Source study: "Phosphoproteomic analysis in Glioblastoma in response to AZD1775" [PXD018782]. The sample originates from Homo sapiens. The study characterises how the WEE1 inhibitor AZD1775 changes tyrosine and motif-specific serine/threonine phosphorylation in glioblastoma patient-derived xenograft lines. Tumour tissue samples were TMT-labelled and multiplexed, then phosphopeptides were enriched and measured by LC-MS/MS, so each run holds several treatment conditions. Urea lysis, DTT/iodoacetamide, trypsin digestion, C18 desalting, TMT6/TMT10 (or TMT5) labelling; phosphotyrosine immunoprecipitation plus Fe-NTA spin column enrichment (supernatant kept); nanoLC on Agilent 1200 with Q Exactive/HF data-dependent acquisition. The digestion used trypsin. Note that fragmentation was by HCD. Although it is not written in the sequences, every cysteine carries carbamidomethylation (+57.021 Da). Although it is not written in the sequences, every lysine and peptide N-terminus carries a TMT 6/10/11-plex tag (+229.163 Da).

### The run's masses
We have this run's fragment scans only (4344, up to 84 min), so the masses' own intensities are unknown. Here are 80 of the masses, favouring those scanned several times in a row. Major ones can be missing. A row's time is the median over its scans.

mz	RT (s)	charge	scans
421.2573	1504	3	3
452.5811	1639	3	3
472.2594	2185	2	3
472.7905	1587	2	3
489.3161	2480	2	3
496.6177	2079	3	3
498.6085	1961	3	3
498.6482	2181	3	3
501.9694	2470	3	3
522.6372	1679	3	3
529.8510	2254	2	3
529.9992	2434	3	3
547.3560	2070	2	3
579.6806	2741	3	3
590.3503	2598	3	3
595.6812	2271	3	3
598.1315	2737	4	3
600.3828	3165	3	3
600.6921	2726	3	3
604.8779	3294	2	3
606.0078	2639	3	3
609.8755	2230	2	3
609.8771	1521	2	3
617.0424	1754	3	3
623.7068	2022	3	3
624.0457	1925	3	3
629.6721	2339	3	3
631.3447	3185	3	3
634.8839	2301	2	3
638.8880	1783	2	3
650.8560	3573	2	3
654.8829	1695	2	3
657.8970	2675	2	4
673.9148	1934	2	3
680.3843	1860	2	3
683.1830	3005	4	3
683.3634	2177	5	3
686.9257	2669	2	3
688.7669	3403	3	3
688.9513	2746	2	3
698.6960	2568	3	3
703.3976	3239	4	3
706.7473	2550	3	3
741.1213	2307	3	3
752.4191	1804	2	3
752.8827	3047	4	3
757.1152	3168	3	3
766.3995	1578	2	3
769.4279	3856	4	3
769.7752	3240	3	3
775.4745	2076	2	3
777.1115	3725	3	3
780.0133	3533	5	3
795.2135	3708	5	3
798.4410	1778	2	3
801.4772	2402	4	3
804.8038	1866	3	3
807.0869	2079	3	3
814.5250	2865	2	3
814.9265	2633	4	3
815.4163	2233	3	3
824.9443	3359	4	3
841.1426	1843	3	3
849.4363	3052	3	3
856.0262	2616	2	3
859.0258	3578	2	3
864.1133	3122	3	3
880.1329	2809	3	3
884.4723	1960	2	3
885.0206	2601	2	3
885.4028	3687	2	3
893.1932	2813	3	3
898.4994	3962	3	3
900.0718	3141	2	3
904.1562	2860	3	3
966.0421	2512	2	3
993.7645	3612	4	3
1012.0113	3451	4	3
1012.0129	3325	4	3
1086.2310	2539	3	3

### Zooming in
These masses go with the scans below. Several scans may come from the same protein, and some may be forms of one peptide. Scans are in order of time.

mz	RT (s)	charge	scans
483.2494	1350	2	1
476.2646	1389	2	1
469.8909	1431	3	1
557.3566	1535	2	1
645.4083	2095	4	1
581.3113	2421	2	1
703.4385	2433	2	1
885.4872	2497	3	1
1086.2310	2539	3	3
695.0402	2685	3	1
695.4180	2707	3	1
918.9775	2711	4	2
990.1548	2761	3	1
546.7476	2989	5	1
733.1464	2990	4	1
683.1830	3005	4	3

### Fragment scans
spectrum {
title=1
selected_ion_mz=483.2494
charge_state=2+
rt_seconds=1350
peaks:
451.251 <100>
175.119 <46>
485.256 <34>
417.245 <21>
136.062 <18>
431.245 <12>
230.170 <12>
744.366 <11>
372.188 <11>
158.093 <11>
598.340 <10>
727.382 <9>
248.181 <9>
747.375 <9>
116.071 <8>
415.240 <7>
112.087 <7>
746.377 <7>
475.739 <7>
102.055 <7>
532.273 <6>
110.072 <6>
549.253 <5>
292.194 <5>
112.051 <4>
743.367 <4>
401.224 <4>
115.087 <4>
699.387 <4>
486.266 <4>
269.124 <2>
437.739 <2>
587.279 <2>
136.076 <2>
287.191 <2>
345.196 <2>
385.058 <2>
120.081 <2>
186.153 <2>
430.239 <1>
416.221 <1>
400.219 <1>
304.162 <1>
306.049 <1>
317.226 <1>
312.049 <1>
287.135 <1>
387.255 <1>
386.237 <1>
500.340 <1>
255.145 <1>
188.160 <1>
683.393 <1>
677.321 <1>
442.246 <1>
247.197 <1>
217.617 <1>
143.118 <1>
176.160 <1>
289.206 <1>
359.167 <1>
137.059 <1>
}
Best candidate: none found

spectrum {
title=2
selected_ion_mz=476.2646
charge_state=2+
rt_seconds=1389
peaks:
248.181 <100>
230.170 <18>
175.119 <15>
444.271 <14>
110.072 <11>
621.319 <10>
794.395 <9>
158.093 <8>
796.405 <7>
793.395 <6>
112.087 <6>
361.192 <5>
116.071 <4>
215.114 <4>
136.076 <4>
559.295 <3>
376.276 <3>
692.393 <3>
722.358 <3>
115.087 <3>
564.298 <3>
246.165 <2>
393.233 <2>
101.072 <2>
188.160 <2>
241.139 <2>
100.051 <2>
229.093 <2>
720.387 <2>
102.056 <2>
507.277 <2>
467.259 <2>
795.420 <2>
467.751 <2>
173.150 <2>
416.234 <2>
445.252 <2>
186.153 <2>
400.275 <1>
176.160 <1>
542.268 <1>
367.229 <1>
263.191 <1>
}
Best candidate: YNGGVGR
ID confidence: 0.99
Matched peaks: imm R-NH3 at 112.087, imm Y at 136.076, y1-NH3 at 158.093, y1 at 175.119, y2-NH3 at 215.114, internal NGG at 229.093, intact tag at 230.170, b1 at 393.233, y5 at 445.252, precursor-H2O++ at 467.259, precursor-NH3++ at 467.751, b2 at 507.277, y6-NH3 at 542.268, y6 at 559.295, b3 at 564.298, b4 at 621.319, a5 at 692.393, b5 at 720.387

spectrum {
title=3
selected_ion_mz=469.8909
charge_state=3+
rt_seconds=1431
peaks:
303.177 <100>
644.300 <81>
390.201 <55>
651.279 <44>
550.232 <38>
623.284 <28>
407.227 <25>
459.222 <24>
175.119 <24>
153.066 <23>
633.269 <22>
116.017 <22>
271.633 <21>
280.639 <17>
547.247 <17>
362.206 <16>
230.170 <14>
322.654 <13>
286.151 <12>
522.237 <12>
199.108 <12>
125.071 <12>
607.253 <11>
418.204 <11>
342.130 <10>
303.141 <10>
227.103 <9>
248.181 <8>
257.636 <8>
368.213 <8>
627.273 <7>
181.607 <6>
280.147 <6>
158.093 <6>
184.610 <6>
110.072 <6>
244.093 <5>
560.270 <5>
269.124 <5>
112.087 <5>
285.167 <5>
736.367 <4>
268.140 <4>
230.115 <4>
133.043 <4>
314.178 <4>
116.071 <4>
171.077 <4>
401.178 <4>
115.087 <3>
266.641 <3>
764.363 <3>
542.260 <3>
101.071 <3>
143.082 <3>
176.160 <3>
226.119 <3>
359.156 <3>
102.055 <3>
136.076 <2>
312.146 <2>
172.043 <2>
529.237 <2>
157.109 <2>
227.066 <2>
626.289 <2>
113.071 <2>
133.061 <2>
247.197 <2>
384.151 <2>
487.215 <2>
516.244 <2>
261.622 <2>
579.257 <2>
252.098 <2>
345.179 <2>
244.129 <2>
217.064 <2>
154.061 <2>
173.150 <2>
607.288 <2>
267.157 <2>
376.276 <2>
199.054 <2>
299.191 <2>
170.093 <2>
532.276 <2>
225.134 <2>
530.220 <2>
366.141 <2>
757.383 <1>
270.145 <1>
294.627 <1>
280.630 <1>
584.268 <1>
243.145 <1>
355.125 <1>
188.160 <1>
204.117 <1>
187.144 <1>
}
Best candidate: unassigned

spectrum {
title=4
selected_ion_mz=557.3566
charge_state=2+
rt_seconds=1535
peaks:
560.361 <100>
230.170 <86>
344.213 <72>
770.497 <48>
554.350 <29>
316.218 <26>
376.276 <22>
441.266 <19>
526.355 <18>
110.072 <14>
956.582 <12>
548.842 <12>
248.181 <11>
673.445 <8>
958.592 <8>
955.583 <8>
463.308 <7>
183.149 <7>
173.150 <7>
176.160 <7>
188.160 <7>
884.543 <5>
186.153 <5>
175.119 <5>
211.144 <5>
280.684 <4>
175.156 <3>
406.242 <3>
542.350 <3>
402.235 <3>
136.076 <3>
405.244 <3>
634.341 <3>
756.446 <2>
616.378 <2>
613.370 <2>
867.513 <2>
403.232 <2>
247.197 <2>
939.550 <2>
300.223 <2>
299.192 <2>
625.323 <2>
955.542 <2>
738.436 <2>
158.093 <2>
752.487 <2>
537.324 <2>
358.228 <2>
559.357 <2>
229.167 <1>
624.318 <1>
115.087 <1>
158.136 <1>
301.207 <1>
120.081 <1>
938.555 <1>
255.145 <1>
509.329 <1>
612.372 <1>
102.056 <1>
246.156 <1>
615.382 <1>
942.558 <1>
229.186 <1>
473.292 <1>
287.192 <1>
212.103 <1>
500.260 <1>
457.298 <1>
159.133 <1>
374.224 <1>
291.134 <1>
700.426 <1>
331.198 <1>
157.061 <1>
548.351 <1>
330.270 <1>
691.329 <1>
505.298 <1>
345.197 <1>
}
Best candidate: no peptide assigned

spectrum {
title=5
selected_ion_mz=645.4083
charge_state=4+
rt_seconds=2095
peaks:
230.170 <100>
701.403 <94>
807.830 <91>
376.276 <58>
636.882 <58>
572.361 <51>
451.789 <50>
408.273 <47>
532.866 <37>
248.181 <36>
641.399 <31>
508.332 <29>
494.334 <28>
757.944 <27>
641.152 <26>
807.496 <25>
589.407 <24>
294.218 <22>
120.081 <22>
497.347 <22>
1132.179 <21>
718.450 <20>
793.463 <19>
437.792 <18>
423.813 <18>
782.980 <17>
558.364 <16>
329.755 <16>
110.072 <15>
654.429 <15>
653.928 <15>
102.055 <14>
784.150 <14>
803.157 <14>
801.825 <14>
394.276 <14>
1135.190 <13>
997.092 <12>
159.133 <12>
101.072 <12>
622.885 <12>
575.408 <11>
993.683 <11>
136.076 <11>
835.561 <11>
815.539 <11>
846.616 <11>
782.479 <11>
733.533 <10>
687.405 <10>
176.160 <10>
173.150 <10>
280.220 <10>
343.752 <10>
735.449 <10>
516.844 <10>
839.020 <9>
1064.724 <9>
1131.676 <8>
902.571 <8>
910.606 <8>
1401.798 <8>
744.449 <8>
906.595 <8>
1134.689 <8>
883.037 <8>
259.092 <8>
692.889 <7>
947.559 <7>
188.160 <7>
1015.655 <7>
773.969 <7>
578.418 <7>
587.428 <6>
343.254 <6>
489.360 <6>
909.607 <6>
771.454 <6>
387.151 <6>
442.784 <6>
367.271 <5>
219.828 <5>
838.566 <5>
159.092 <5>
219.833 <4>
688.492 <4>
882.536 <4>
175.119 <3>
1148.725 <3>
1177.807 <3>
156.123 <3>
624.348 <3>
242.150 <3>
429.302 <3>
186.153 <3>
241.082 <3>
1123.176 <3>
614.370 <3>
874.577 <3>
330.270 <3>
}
Best candidate: KVESLQEEIAFLKK
ID confidence: 0.99
Matched peaks: imm Q at 101.072, imm E at 102.055, imm F at 120.081, intact tag at 230.170, internal EE-H2O at 241.082, internal LQ at 242.150, internal EE at 259.092, b1++ at 294.218, b2++ at 343.752, y2++ at 367.271, y1 at 376.276, internal QEE at 387.151, b3++ at 408.273, y3++ at 423.813, b4-H2O++ at 442.784, b4++ at 451.789, y4++ at 497.347, b5++ at 508.332, y5++ at 532.866, b6++ at 572.361, b1 at 587.428, y6++ at 589.407, b7++ at 636.882, precursor-NH3++++ at 641.152, precursor-NH3++++ iso1 at 641.399, y7++ at 653.928, y7++ iso1 at 654.429, b8-NH3++ at 692.889, b8++ at 701.403, y8++ at 718.450, y2 at 733.533, b9++ at 757.944, y9-NH3++ at 773.969, y9++ at 782.479, y9++ iso1 at 782.980, b10++ at 793.463, b3 at 815.539, y10++ at 839.020, y3 at 846.616, a4 at 874.577, y11++ at 882.536, b4 at 902.571, y4 at 993.683, b5 at 1015.655, y5 at 1064.724, y6 at 1177.807, b8 at 1401.798

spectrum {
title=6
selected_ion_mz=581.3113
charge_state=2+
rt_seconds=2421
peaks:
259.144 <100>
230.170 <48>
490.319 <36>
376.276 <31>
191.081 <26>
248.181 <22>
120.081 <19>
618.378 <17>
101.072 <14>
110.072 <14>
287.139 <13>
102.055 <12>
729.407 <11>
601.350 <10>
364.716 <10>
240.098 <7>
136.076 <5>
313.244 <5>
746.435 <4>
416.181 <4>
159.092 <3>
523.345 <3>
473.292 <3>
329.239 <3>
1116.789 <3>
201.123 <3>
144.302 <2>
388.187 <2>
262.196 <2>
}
Best candidate: unidentified

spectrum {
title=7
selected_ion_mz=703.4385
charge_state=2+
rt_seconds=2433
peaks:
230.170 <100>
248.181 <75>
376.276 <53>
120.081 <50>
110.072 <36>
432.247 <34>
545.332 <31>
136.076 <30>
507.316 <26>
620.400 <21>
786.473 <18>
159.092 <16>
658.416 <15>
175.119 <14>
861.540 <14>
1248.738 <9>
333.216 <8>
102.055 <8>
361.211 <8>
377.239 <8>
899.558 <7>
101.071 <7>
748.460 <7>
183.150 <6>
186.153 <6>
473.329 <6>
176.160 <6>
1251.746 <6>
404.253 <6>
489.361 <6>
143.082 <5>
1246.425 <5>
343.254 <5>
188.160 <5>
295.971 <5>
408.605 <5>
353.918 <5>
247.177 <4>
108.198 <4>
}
Best candidate: MAILQIMK
ID confidence: 0.99
Matched peaks: imm Q at 101.071, intact tag at 230.170, a1 at 333.216, b1 at 361.211, y1 at 376.276, a2 at 404.253, b2 at 432.247, y2 at 507.316, b3 at 545.332, y3 at 620.400, b4 at 658.416, y4 at 748.460, b5 at 786.473, y5 at 861.540, b6 at 899.558

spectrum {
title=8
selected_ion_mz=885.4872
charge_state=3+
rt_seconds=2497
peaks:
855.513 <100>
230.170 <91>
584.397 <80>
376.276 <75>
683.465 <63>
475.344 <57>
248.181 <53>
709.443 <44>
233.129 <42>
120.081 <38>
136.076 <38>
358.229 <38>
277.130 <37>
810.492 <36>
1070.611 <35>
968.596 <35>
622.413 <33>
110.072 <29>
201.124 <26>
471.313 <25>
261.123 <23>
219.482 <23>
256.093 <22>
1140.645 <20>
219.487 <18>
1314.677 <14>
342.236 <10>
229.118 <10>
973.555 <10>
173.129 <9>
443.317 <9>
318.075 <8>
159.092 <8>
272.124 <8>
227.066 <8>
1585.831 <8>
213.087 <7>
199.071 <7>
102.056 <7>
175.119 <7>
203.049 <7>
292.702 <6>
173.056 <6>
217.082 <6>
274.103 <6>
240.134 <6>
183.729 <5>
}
Best candidate: QILVGDIGDTVEDPYTSFVK
ID confidence: 0.99
Matched peaks: imm E at 102.056, imm F at 120.081, imm Y at 136.076, internal GD at 173.056, internal TV-CO at 173.129, internal DT-H2O at 199.071, internal TV at 201.124, internal DP at 213.087, internal DT at 217.082, internal DI at 229.118, intact tag at 230.170, internal PY-CO at 233.129, internal GDT-H2O at 256.093, internal PY at 261.123, internal VGD at 272.124, internal GDT at 274.103, b1 at 358.229, y1 at 376.276, a2 at 443.317, b2 at 471.313, y2 at 475.344, b3 at 584.397, y3 at 622.413, b4 at 683.465, y4 at 709.443, y5 at 810.492, b6 at 855.513, b7 at 968.596, y6 at 973.555, y7 at 1070.611, b9 at 1140.645, y9 at 1314.677

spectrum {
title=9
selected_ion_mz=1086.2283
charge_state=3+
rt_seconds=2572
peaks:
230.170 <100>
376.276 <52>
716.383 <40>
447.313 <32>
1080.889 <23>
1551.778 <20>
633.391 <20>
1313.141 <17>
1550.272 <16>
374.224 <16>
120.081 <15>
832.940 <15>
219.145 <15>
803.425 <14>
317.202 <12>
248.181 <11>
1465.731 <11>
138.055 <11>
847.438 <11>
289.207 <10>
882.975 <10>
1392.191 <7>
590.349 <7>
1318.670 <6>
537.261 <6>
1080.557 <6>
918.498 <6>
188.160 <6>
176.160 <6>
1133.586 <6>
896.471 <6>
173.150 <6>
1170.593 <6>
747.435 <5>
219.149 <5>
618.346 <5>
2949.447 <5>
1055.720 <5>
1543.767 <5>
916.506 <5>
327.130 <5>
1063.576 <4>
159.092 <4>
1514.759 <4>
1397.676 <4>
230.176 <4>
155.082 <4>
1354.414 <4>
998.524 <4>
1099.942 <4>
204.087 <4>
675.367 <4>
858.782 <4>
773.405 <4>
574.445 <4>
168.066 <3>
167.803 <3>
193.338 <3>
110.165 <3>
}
Best candidate: SGPFGQIFRPDNFVFGQSGAGNNWAK
ID confidence: 0.99
Matched peaks: imm F at 120.081, internal GP at 155.082, imm W at 159.092, intact tag at 230.170, a1 at 289.207, b1 at 317.202, internal PDN at 327.130, b2 at 374.224, y1 at 376.276, y2 at 447.313, a4 at 590.349, b4 at 618.346, y3 at 633.391, b5 at 675.367, b11++ at 716.383, y4 at 747.435, b12++ at 773.405, b6 at 803.425, y14-H2O++ at 847.438, b14++ at 896.471, b7 at 916.506, y6 at 918.498, b16++ at 998.524, b8 at 1063.576, precursor-NH3+++ at 1080.557, precursor-NH3+++ iso1 at 1080.889, y9 at 1133.586, y11 at 1318.670, y12 at 1465.731

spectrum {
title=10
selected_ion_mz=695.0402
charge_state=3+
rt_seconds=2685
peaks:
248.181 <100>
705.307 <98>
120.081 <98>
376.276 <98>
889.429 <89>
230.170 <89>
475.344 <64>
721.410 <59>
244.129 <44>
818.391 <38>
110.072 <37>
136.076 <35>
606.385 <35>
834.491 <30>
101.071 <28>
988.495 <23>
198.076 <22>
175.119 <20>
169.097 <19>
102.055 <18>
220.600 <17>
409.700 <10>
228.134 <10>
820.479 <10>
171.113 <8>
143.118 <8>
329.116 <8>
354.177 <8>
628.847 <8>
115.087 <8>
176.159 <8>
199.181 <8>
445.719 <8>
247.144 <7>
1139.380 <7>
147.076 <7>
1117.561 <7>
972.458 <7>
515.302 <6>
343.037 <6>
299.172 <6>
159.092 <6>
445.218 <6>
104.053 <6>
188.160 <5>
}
Best candidate: CGEEIAVQFVDMVK
ID confidence: 0.99
Matched peaks: imm Q at 101.071, imm E at 102.055, imm M at 104.053, imm F at 120.081, internal AV-CO at 143.118, internal AV at 171.113, internal VQ at 228.134, intact tag at 230.170, internal FV at 247.144, internal AVQ at 299.172, y1 at 376.276, y2 at 475.344, y3 at 606.385, b4 at 705.307, y4 at 721.410, b5 at 818.391, y5 at 820.479, b6 at 889.429, b7 at 988.495

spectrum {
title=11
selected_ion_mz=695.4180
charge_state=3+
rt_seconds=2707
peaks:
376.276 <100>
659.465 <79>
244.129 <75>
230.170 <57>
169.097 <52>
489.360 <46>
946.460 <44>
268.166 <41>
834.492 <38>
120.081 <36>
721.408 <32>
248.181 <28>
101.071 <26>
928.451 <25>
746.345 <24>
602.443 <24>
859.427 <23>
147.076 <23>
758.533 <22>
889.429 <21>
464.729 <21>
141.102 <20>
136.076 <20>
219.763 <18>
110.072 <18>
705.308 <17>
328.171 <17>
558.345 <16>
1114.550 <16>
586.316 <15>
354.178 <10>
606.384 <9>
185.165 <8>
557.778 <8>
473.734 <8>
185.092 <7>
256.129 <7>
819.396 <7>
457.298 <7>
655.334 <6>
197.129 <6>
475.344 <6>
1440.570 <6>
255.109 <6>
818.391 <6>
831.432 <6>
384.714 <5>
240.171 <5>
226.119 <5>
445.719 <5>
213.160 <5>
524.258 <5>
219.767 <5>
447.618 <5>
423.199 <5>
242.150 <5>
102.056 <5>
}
Best candidate: NAGNCLSPAVIVGLLK
ID confidence: 0.99
Matched peaks: intact tag at 230.170, internal SPA at 256.129, internal PAV at 268.166, y1 at 376.276, y2 at 489.360, b4 at 586.316, y3 at 602.443, y4 at 659.465, b5 at 746.345, y5 at 758.533, a6 at 831.432, b6 at 859.427, b7-H2O at 928.451, b7 at 946.460, b9 at 1114.550
Another precursor seems to contribute: CGEEIAVQFVDMVK [z=3] - y2 at 475.344, y3 at 606.384, b4 at 705.308, y4 at 721.408, b5 at 818.391, b6 at 889.429

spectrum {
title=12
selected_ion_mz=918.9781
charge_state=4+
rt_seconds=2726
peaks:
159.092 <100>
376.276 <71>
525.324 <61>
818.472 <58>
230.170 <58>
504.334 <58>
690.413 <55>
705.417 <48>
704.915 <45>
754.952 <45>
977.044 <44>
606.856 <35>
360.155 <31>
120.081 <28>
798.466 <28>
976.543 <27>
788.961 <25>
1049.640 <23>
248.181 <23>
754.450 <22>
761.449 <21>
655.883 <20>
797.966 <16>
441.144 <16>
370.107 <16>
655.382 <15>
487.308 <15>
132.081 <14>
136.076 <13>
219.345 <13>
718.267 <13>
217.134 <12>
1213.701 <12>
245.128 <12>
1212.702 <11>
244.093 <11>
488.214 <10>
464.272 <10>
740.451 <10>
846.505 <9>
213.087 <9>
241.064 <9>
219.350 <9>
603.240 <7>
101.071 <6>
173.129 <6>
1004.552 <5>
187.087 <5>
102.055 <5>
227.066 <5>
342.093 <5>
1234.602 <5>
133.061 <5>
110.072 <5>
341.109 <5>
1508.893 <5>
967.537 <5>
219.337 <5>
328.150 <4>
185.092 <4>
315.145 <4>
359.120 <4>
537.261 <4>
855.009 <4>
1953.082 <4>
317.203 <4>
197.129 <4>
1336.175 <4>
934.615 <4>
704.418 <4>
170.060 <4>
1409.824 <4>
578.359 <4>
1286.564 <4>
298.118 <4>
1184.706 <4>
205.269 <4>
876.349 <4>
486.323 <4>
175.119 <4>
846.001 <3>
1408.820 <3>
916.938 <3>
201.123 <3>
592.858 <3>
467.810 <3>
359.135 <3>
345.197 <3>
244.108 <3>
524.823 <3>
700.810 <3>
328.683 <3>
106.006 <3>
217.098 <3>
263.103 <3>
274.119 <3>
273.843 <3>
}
Best candidate: SFIKDYPVVSIEDPFDQDDWGAWQK
ID confidence: 0.99
Matched peaks: imm Q at 101.071, imm E at 102.055, imm F at 120.081, imm Y at 136.076, imm W at 159.092, internal SI-CO at 173.129, internal DP-CO at 185.092, internal PV at 197.129, internal SI at 201.123, internal DP at 213.087, internal PF-CO at 217.134, intact tag at 230.170, internal DQ at 244.093, internal WG at 244.108, internal PF at 245.128, internal FD at 263.103, internal WQ at 315.145, b1 at 317.203, internal DQD at 359.120, internal DWG at 359.135, internal DPF at 360.155, y1 at 376.276, b2 at 464.272, b4++ at 467.810, y2-H2O at 486.323, y2-NH3 at 487.308, internal PFDQ at 488.214, y2 at 504.334, b5++ at 525.324, internal PFDQD at 603.240, b6++ at 606.856, b7++ at 655.382, b7++ iso1 at 655.883, y3 at 690.413, b8++ at 704.915, b8++ iso1 at 705.417, internal PFDQDD at 718.267, b9++ at 754.450, y4 at 761.449, b10-H2O++ at 788.961, b10++ at 797.966, b10++ iso1 at 798.466, y5 at 818.472, b11-NH3++ at 846.001, b4 at 934.615, b13-H2O++ at 967.537, b13++ at 976.543, b13++ iso1 at 977.044, y6 at 1004.552, b5 at 1049.640, a6 at 1184.706, b6 at 1212.702, b6 iso1 at 1213.701, y8 at 1234.602, b8 at 1408.820, b8 iso1 at 1409.824

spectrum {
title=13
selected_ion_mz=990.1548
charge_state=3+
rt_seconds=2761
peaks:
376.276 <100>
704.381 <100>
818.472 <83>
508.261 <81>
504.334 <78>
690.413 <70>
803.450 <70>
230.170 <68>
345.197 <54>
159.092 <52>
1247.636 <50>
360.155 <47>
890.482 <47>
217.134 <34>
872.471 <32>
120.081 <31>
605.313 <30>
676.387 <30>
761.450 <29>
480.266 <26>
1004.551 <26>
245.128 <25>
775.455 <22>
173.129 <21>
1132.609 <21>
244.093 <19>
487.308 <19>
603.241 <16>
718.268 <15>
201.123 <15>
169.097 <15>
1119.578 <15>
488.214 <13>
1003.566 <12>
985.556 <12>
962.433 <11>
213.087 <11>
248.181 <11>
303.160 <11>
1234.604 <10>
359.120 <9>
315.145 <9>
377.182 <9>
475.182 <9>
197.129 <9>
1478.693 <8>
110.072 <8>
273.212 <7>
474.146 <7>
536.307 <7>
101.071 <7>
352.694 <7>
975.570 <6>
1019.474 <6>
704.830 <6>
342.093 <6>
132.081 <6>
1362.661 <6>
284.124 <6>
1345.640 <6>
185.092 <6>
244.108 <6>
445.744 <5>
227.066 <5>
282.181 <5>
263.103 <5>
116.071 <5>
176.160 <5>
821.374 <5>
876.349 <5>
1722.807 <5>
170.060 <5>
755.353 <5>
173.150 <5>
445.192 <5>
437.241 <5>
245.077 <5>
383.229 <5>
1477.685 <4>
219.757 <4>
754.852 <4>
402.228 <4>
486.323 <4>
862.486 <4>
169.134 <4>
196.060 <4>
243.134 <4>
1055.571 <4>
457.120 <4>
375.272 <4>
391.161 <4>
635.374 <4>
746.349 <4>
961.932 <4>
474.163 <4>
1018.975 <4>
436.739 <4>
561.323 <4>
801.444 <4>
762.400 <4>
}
Relative to scan 12, this peptide measures about 704.44 Da lighter. Recurring here: scan 12's y1, y2, y3, y4, y5, y6 and y8. Shifted by that mass: that scan's b5 to 345.197 (b1 here), b6 to 508.261 (b2 here), b8 to 704.381 (b4 here).
Best candidate: DYPVVSIEDPFDQDDWGAWQK
ID confidence: 0.99
Matched peaks: imm Q at 101.071, imm F at 120.081, imm W at 159.092, internal PV-CO at 169.134, internal SI-CO at 173.129, internal DP-CO at 185.092, internal PV at 197.129, internal SI at 201.123, internal DP at 213.087, internal PF-CO at 217.134, internal ED-H2O at 227.066, intact tag at 230.170, internal IE at 243.134, internal DQ at 244.093, internal WG at 244.108, internal ED at 245.077, internal PF at 245.128, internal FD at 263.103, internal WQ at 315.145, b1 at 345.197, internal DQD at 359.120, internal DPF at 360.155, y1 at 376.276, internal PVVS at 383.229, internal FDQ at 391.161, internal SIED at 445.192, internal DQDD at 474.146, internal DDWG at 474.163, internal DPFD at 475.182, a2 at 480.266, y2-H2O at 486.323, y2-NH3 at 487.308, internal PFDQ at 488.214, y2 at 504.334, b2 at 508.261, internal PFDQD at 603.241, b3 at 605.313, a4 at 676.387, y3 at 690.413, b4 at 704.381, internal PFDQDD at 718.268, y4 at 761.450, a5 at 775.455, y5-NH3 at 801.444, b5 at 803.450, y5 at 818.472, a6 at 862.486, b6-H2O at 872.471, b6 at 890.482, a7 at 975.570, b7-H2O at 985.556, b7 at 1003.566, y6 at 1004.551, y7 at 1119.578, b8 at 1132.609, y8 at 1234.604, b9 at 1247.636, y9-NH3 at 1345.640, y9 at 1362.661, y10 at 1477.685

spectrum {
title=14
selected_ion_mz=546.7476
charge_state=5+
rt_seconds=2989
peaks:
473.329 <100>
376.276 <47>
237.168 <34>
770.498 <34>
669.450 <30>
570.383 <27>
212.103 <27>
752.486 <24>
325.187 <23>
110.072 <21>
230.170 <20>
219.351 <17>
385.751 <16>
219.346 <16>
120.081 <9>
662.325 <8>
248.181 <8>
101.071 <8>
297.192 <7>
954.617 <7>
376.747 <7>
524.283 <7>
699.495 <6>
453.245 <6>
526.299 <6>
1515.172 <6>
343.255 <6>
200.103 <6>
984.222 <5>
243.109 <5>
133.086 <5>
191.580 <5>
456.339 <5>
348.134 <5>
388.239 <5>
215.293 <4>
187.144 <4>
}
Best candidate: LLGGVTIAQGGVLPNIQAVLLPK
ID confidence: 0.90
Matched peaks: imm Q at 101.071, internal AQ at 200.103, internal PN at 212.103, intact tag at 230.170, y2++ at 237.168, internal QGG at 243.109, internal LPN at 325.187, b1 at 343.255, y1 at 376.276, internal PNIQ at 453.245, b2 at 456.339, y2 at 473.329, internal PNIQA at 524.283, b4 at 570.383, b5 at 669.450, y4 at 699.495, b6-H2O at 752.486, b6 at 770.498, b8 at 954.617

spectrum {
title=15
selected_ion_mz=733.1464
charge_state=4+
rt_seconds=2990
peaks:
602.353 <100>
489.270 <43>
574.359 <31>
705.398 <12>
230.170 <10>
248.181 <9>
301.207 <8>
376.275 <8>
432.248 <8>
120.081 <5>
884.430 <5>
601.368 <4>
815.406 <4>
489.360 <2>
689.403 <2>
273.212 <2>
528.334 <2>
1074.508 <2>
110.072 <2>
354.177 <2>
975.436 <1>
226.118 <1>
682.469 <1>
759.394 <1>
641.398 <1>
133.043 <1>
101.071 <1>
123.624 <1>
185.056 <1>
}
Best candidate: NAIDDGCVVPGAGAVEVAMAEALIK isolated at M+1
ID confidence: 0.90
Matched peaks: imm C(cam) at 133.043, intact tag at 230.170, y1 at 376.275, y2 at 489.360, b3 at 528.334, b6 at 815.406, b7 at 975.436, b8 at 1074.508

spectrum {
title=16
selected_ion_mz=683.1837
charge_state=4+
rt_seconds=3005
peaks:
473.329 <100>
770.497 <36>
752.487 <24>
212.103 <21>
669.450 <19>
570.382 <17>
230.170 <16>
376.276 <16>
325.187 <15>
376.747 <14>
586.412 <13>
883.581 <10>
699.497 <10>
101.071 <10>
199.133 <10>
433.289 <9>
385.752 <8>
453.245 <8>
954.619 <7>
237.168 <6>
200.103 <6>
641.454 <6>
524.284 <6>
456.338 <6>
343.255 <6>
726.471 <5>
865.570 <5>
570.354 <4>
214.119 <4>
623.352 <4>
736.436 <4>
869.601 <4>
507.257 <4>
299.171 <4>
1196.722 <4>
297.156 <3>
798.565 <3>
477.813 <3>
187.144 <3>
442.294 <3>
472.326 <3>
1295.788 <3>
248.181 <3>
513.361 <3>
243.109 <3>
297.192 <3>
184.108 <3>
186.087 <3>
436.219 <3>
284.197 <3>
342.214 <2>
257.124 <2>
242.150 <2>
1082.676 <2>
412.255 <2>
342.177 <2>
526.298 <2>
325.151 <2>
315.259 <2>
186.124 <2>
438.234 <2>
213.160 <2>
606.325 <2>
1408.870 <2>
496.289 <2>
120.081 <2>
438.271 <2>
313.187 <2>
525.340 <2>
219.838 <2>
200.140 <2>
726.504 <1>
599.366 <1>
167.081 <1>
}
The same neutral mass as scan 14, in a different charge state and at about the same time. Shared peaks include that scan's b4, b5, b6, b8, y1, y2, y2++ and y4.
Best candidate: LLGGVTIAQGGVLPNIQAVLLPK
ID confidence: 0.99
Matched peaks: imm Q at 101.071, internal PN-CO at 184.108, internal QG at 186.087, internal AQ at 200.103, internal PN at 212.103, internal VL at 213.160, internal GGV at 214.119, intact tag at 230.170, y2++ at 237.168, internal IQ at 242.150, internal QGG at 243.109, internal AQG at 257.124, internal AVL at 284.197, internal QAV at 299.171, internal IAQ at 313.187, a1 at 315.259, internal LPN at 325.187, internal QGGV at 342.177, b1 at 343.255, y1 at 376.276, internal IQAV at 412.255, internal LPNI at 438.271, internal PNIQ at 453.245, b2 at 456.338, y2 at 473.329, b3 at 513.361, internal PNIQA at 524.284, b4 at 570.382, y3 at 586.412, internal PNIQAV at 623.352, a5 at 641.454, b5 at 669.450, y4 at 699.497, b6-H2O at 752.487, b6 at 770.497, y5 at 798.565, b7-H2O at 865.570, y6 at 869.601, b7 at 883.581, b8 at 954.619, b9 at 1082.676, b11 at 1196.722, b12 at 1295.788, b13 at 1408.870

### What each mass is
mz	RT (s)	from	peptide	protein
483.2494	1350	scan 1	not assigned	-
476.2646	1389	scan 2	YNGGVGR	RPL17
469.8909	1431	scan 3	not assigned	-
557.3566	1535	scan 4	not assigned	-
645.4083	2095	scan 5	KVESLQEEIAFLKK	VIM
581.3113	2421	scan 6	not assigned	-
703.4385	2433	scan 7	MAILQIMK	TRIM28
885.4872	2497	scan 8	QILVGDIGDTVEDPYTSFVK	CFL2
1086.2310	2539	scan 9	SGPFGQIFRPDNFVFGQSGAGNNWAK	TUBB4B (or a close relative)
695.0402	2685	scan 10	CGEEIAVQFVDMVK	PHGDH
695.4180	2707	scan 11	NAGNCLSPAVIVGLLK	PHGDH
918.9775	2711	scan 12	SFIKDYPVVSIEDPFDQDDWGAWQK	ENO1
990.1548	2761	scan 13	DYPVVSIEDPFDQDDWGAWQK	ENO1
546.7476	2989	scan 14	LLGGVTIAQGGVLPNIQAVLLPK	H2AC21 (or a close relative)
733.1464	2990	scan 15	NAIDDGCVVPGAGAVEVAMAEALIK isolated at M+1	CCT6A
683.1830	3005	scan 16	LLGGVTIAQGGVLPNIQAVLLPK	H2AC21 (or a close relative)

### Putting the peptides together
- Scans 10 and 11: 2 peptides of D-3-phosphoglycerate dehydrogenase (PHGDH, O43175). These scans cover residues 295-308 and 365-380 of its 533 residues.
- Scans 12 and 13: 2 peptides of Alpha-enolase (ENO1, P06733). These scans cover residues 282-306 of its 434 residues.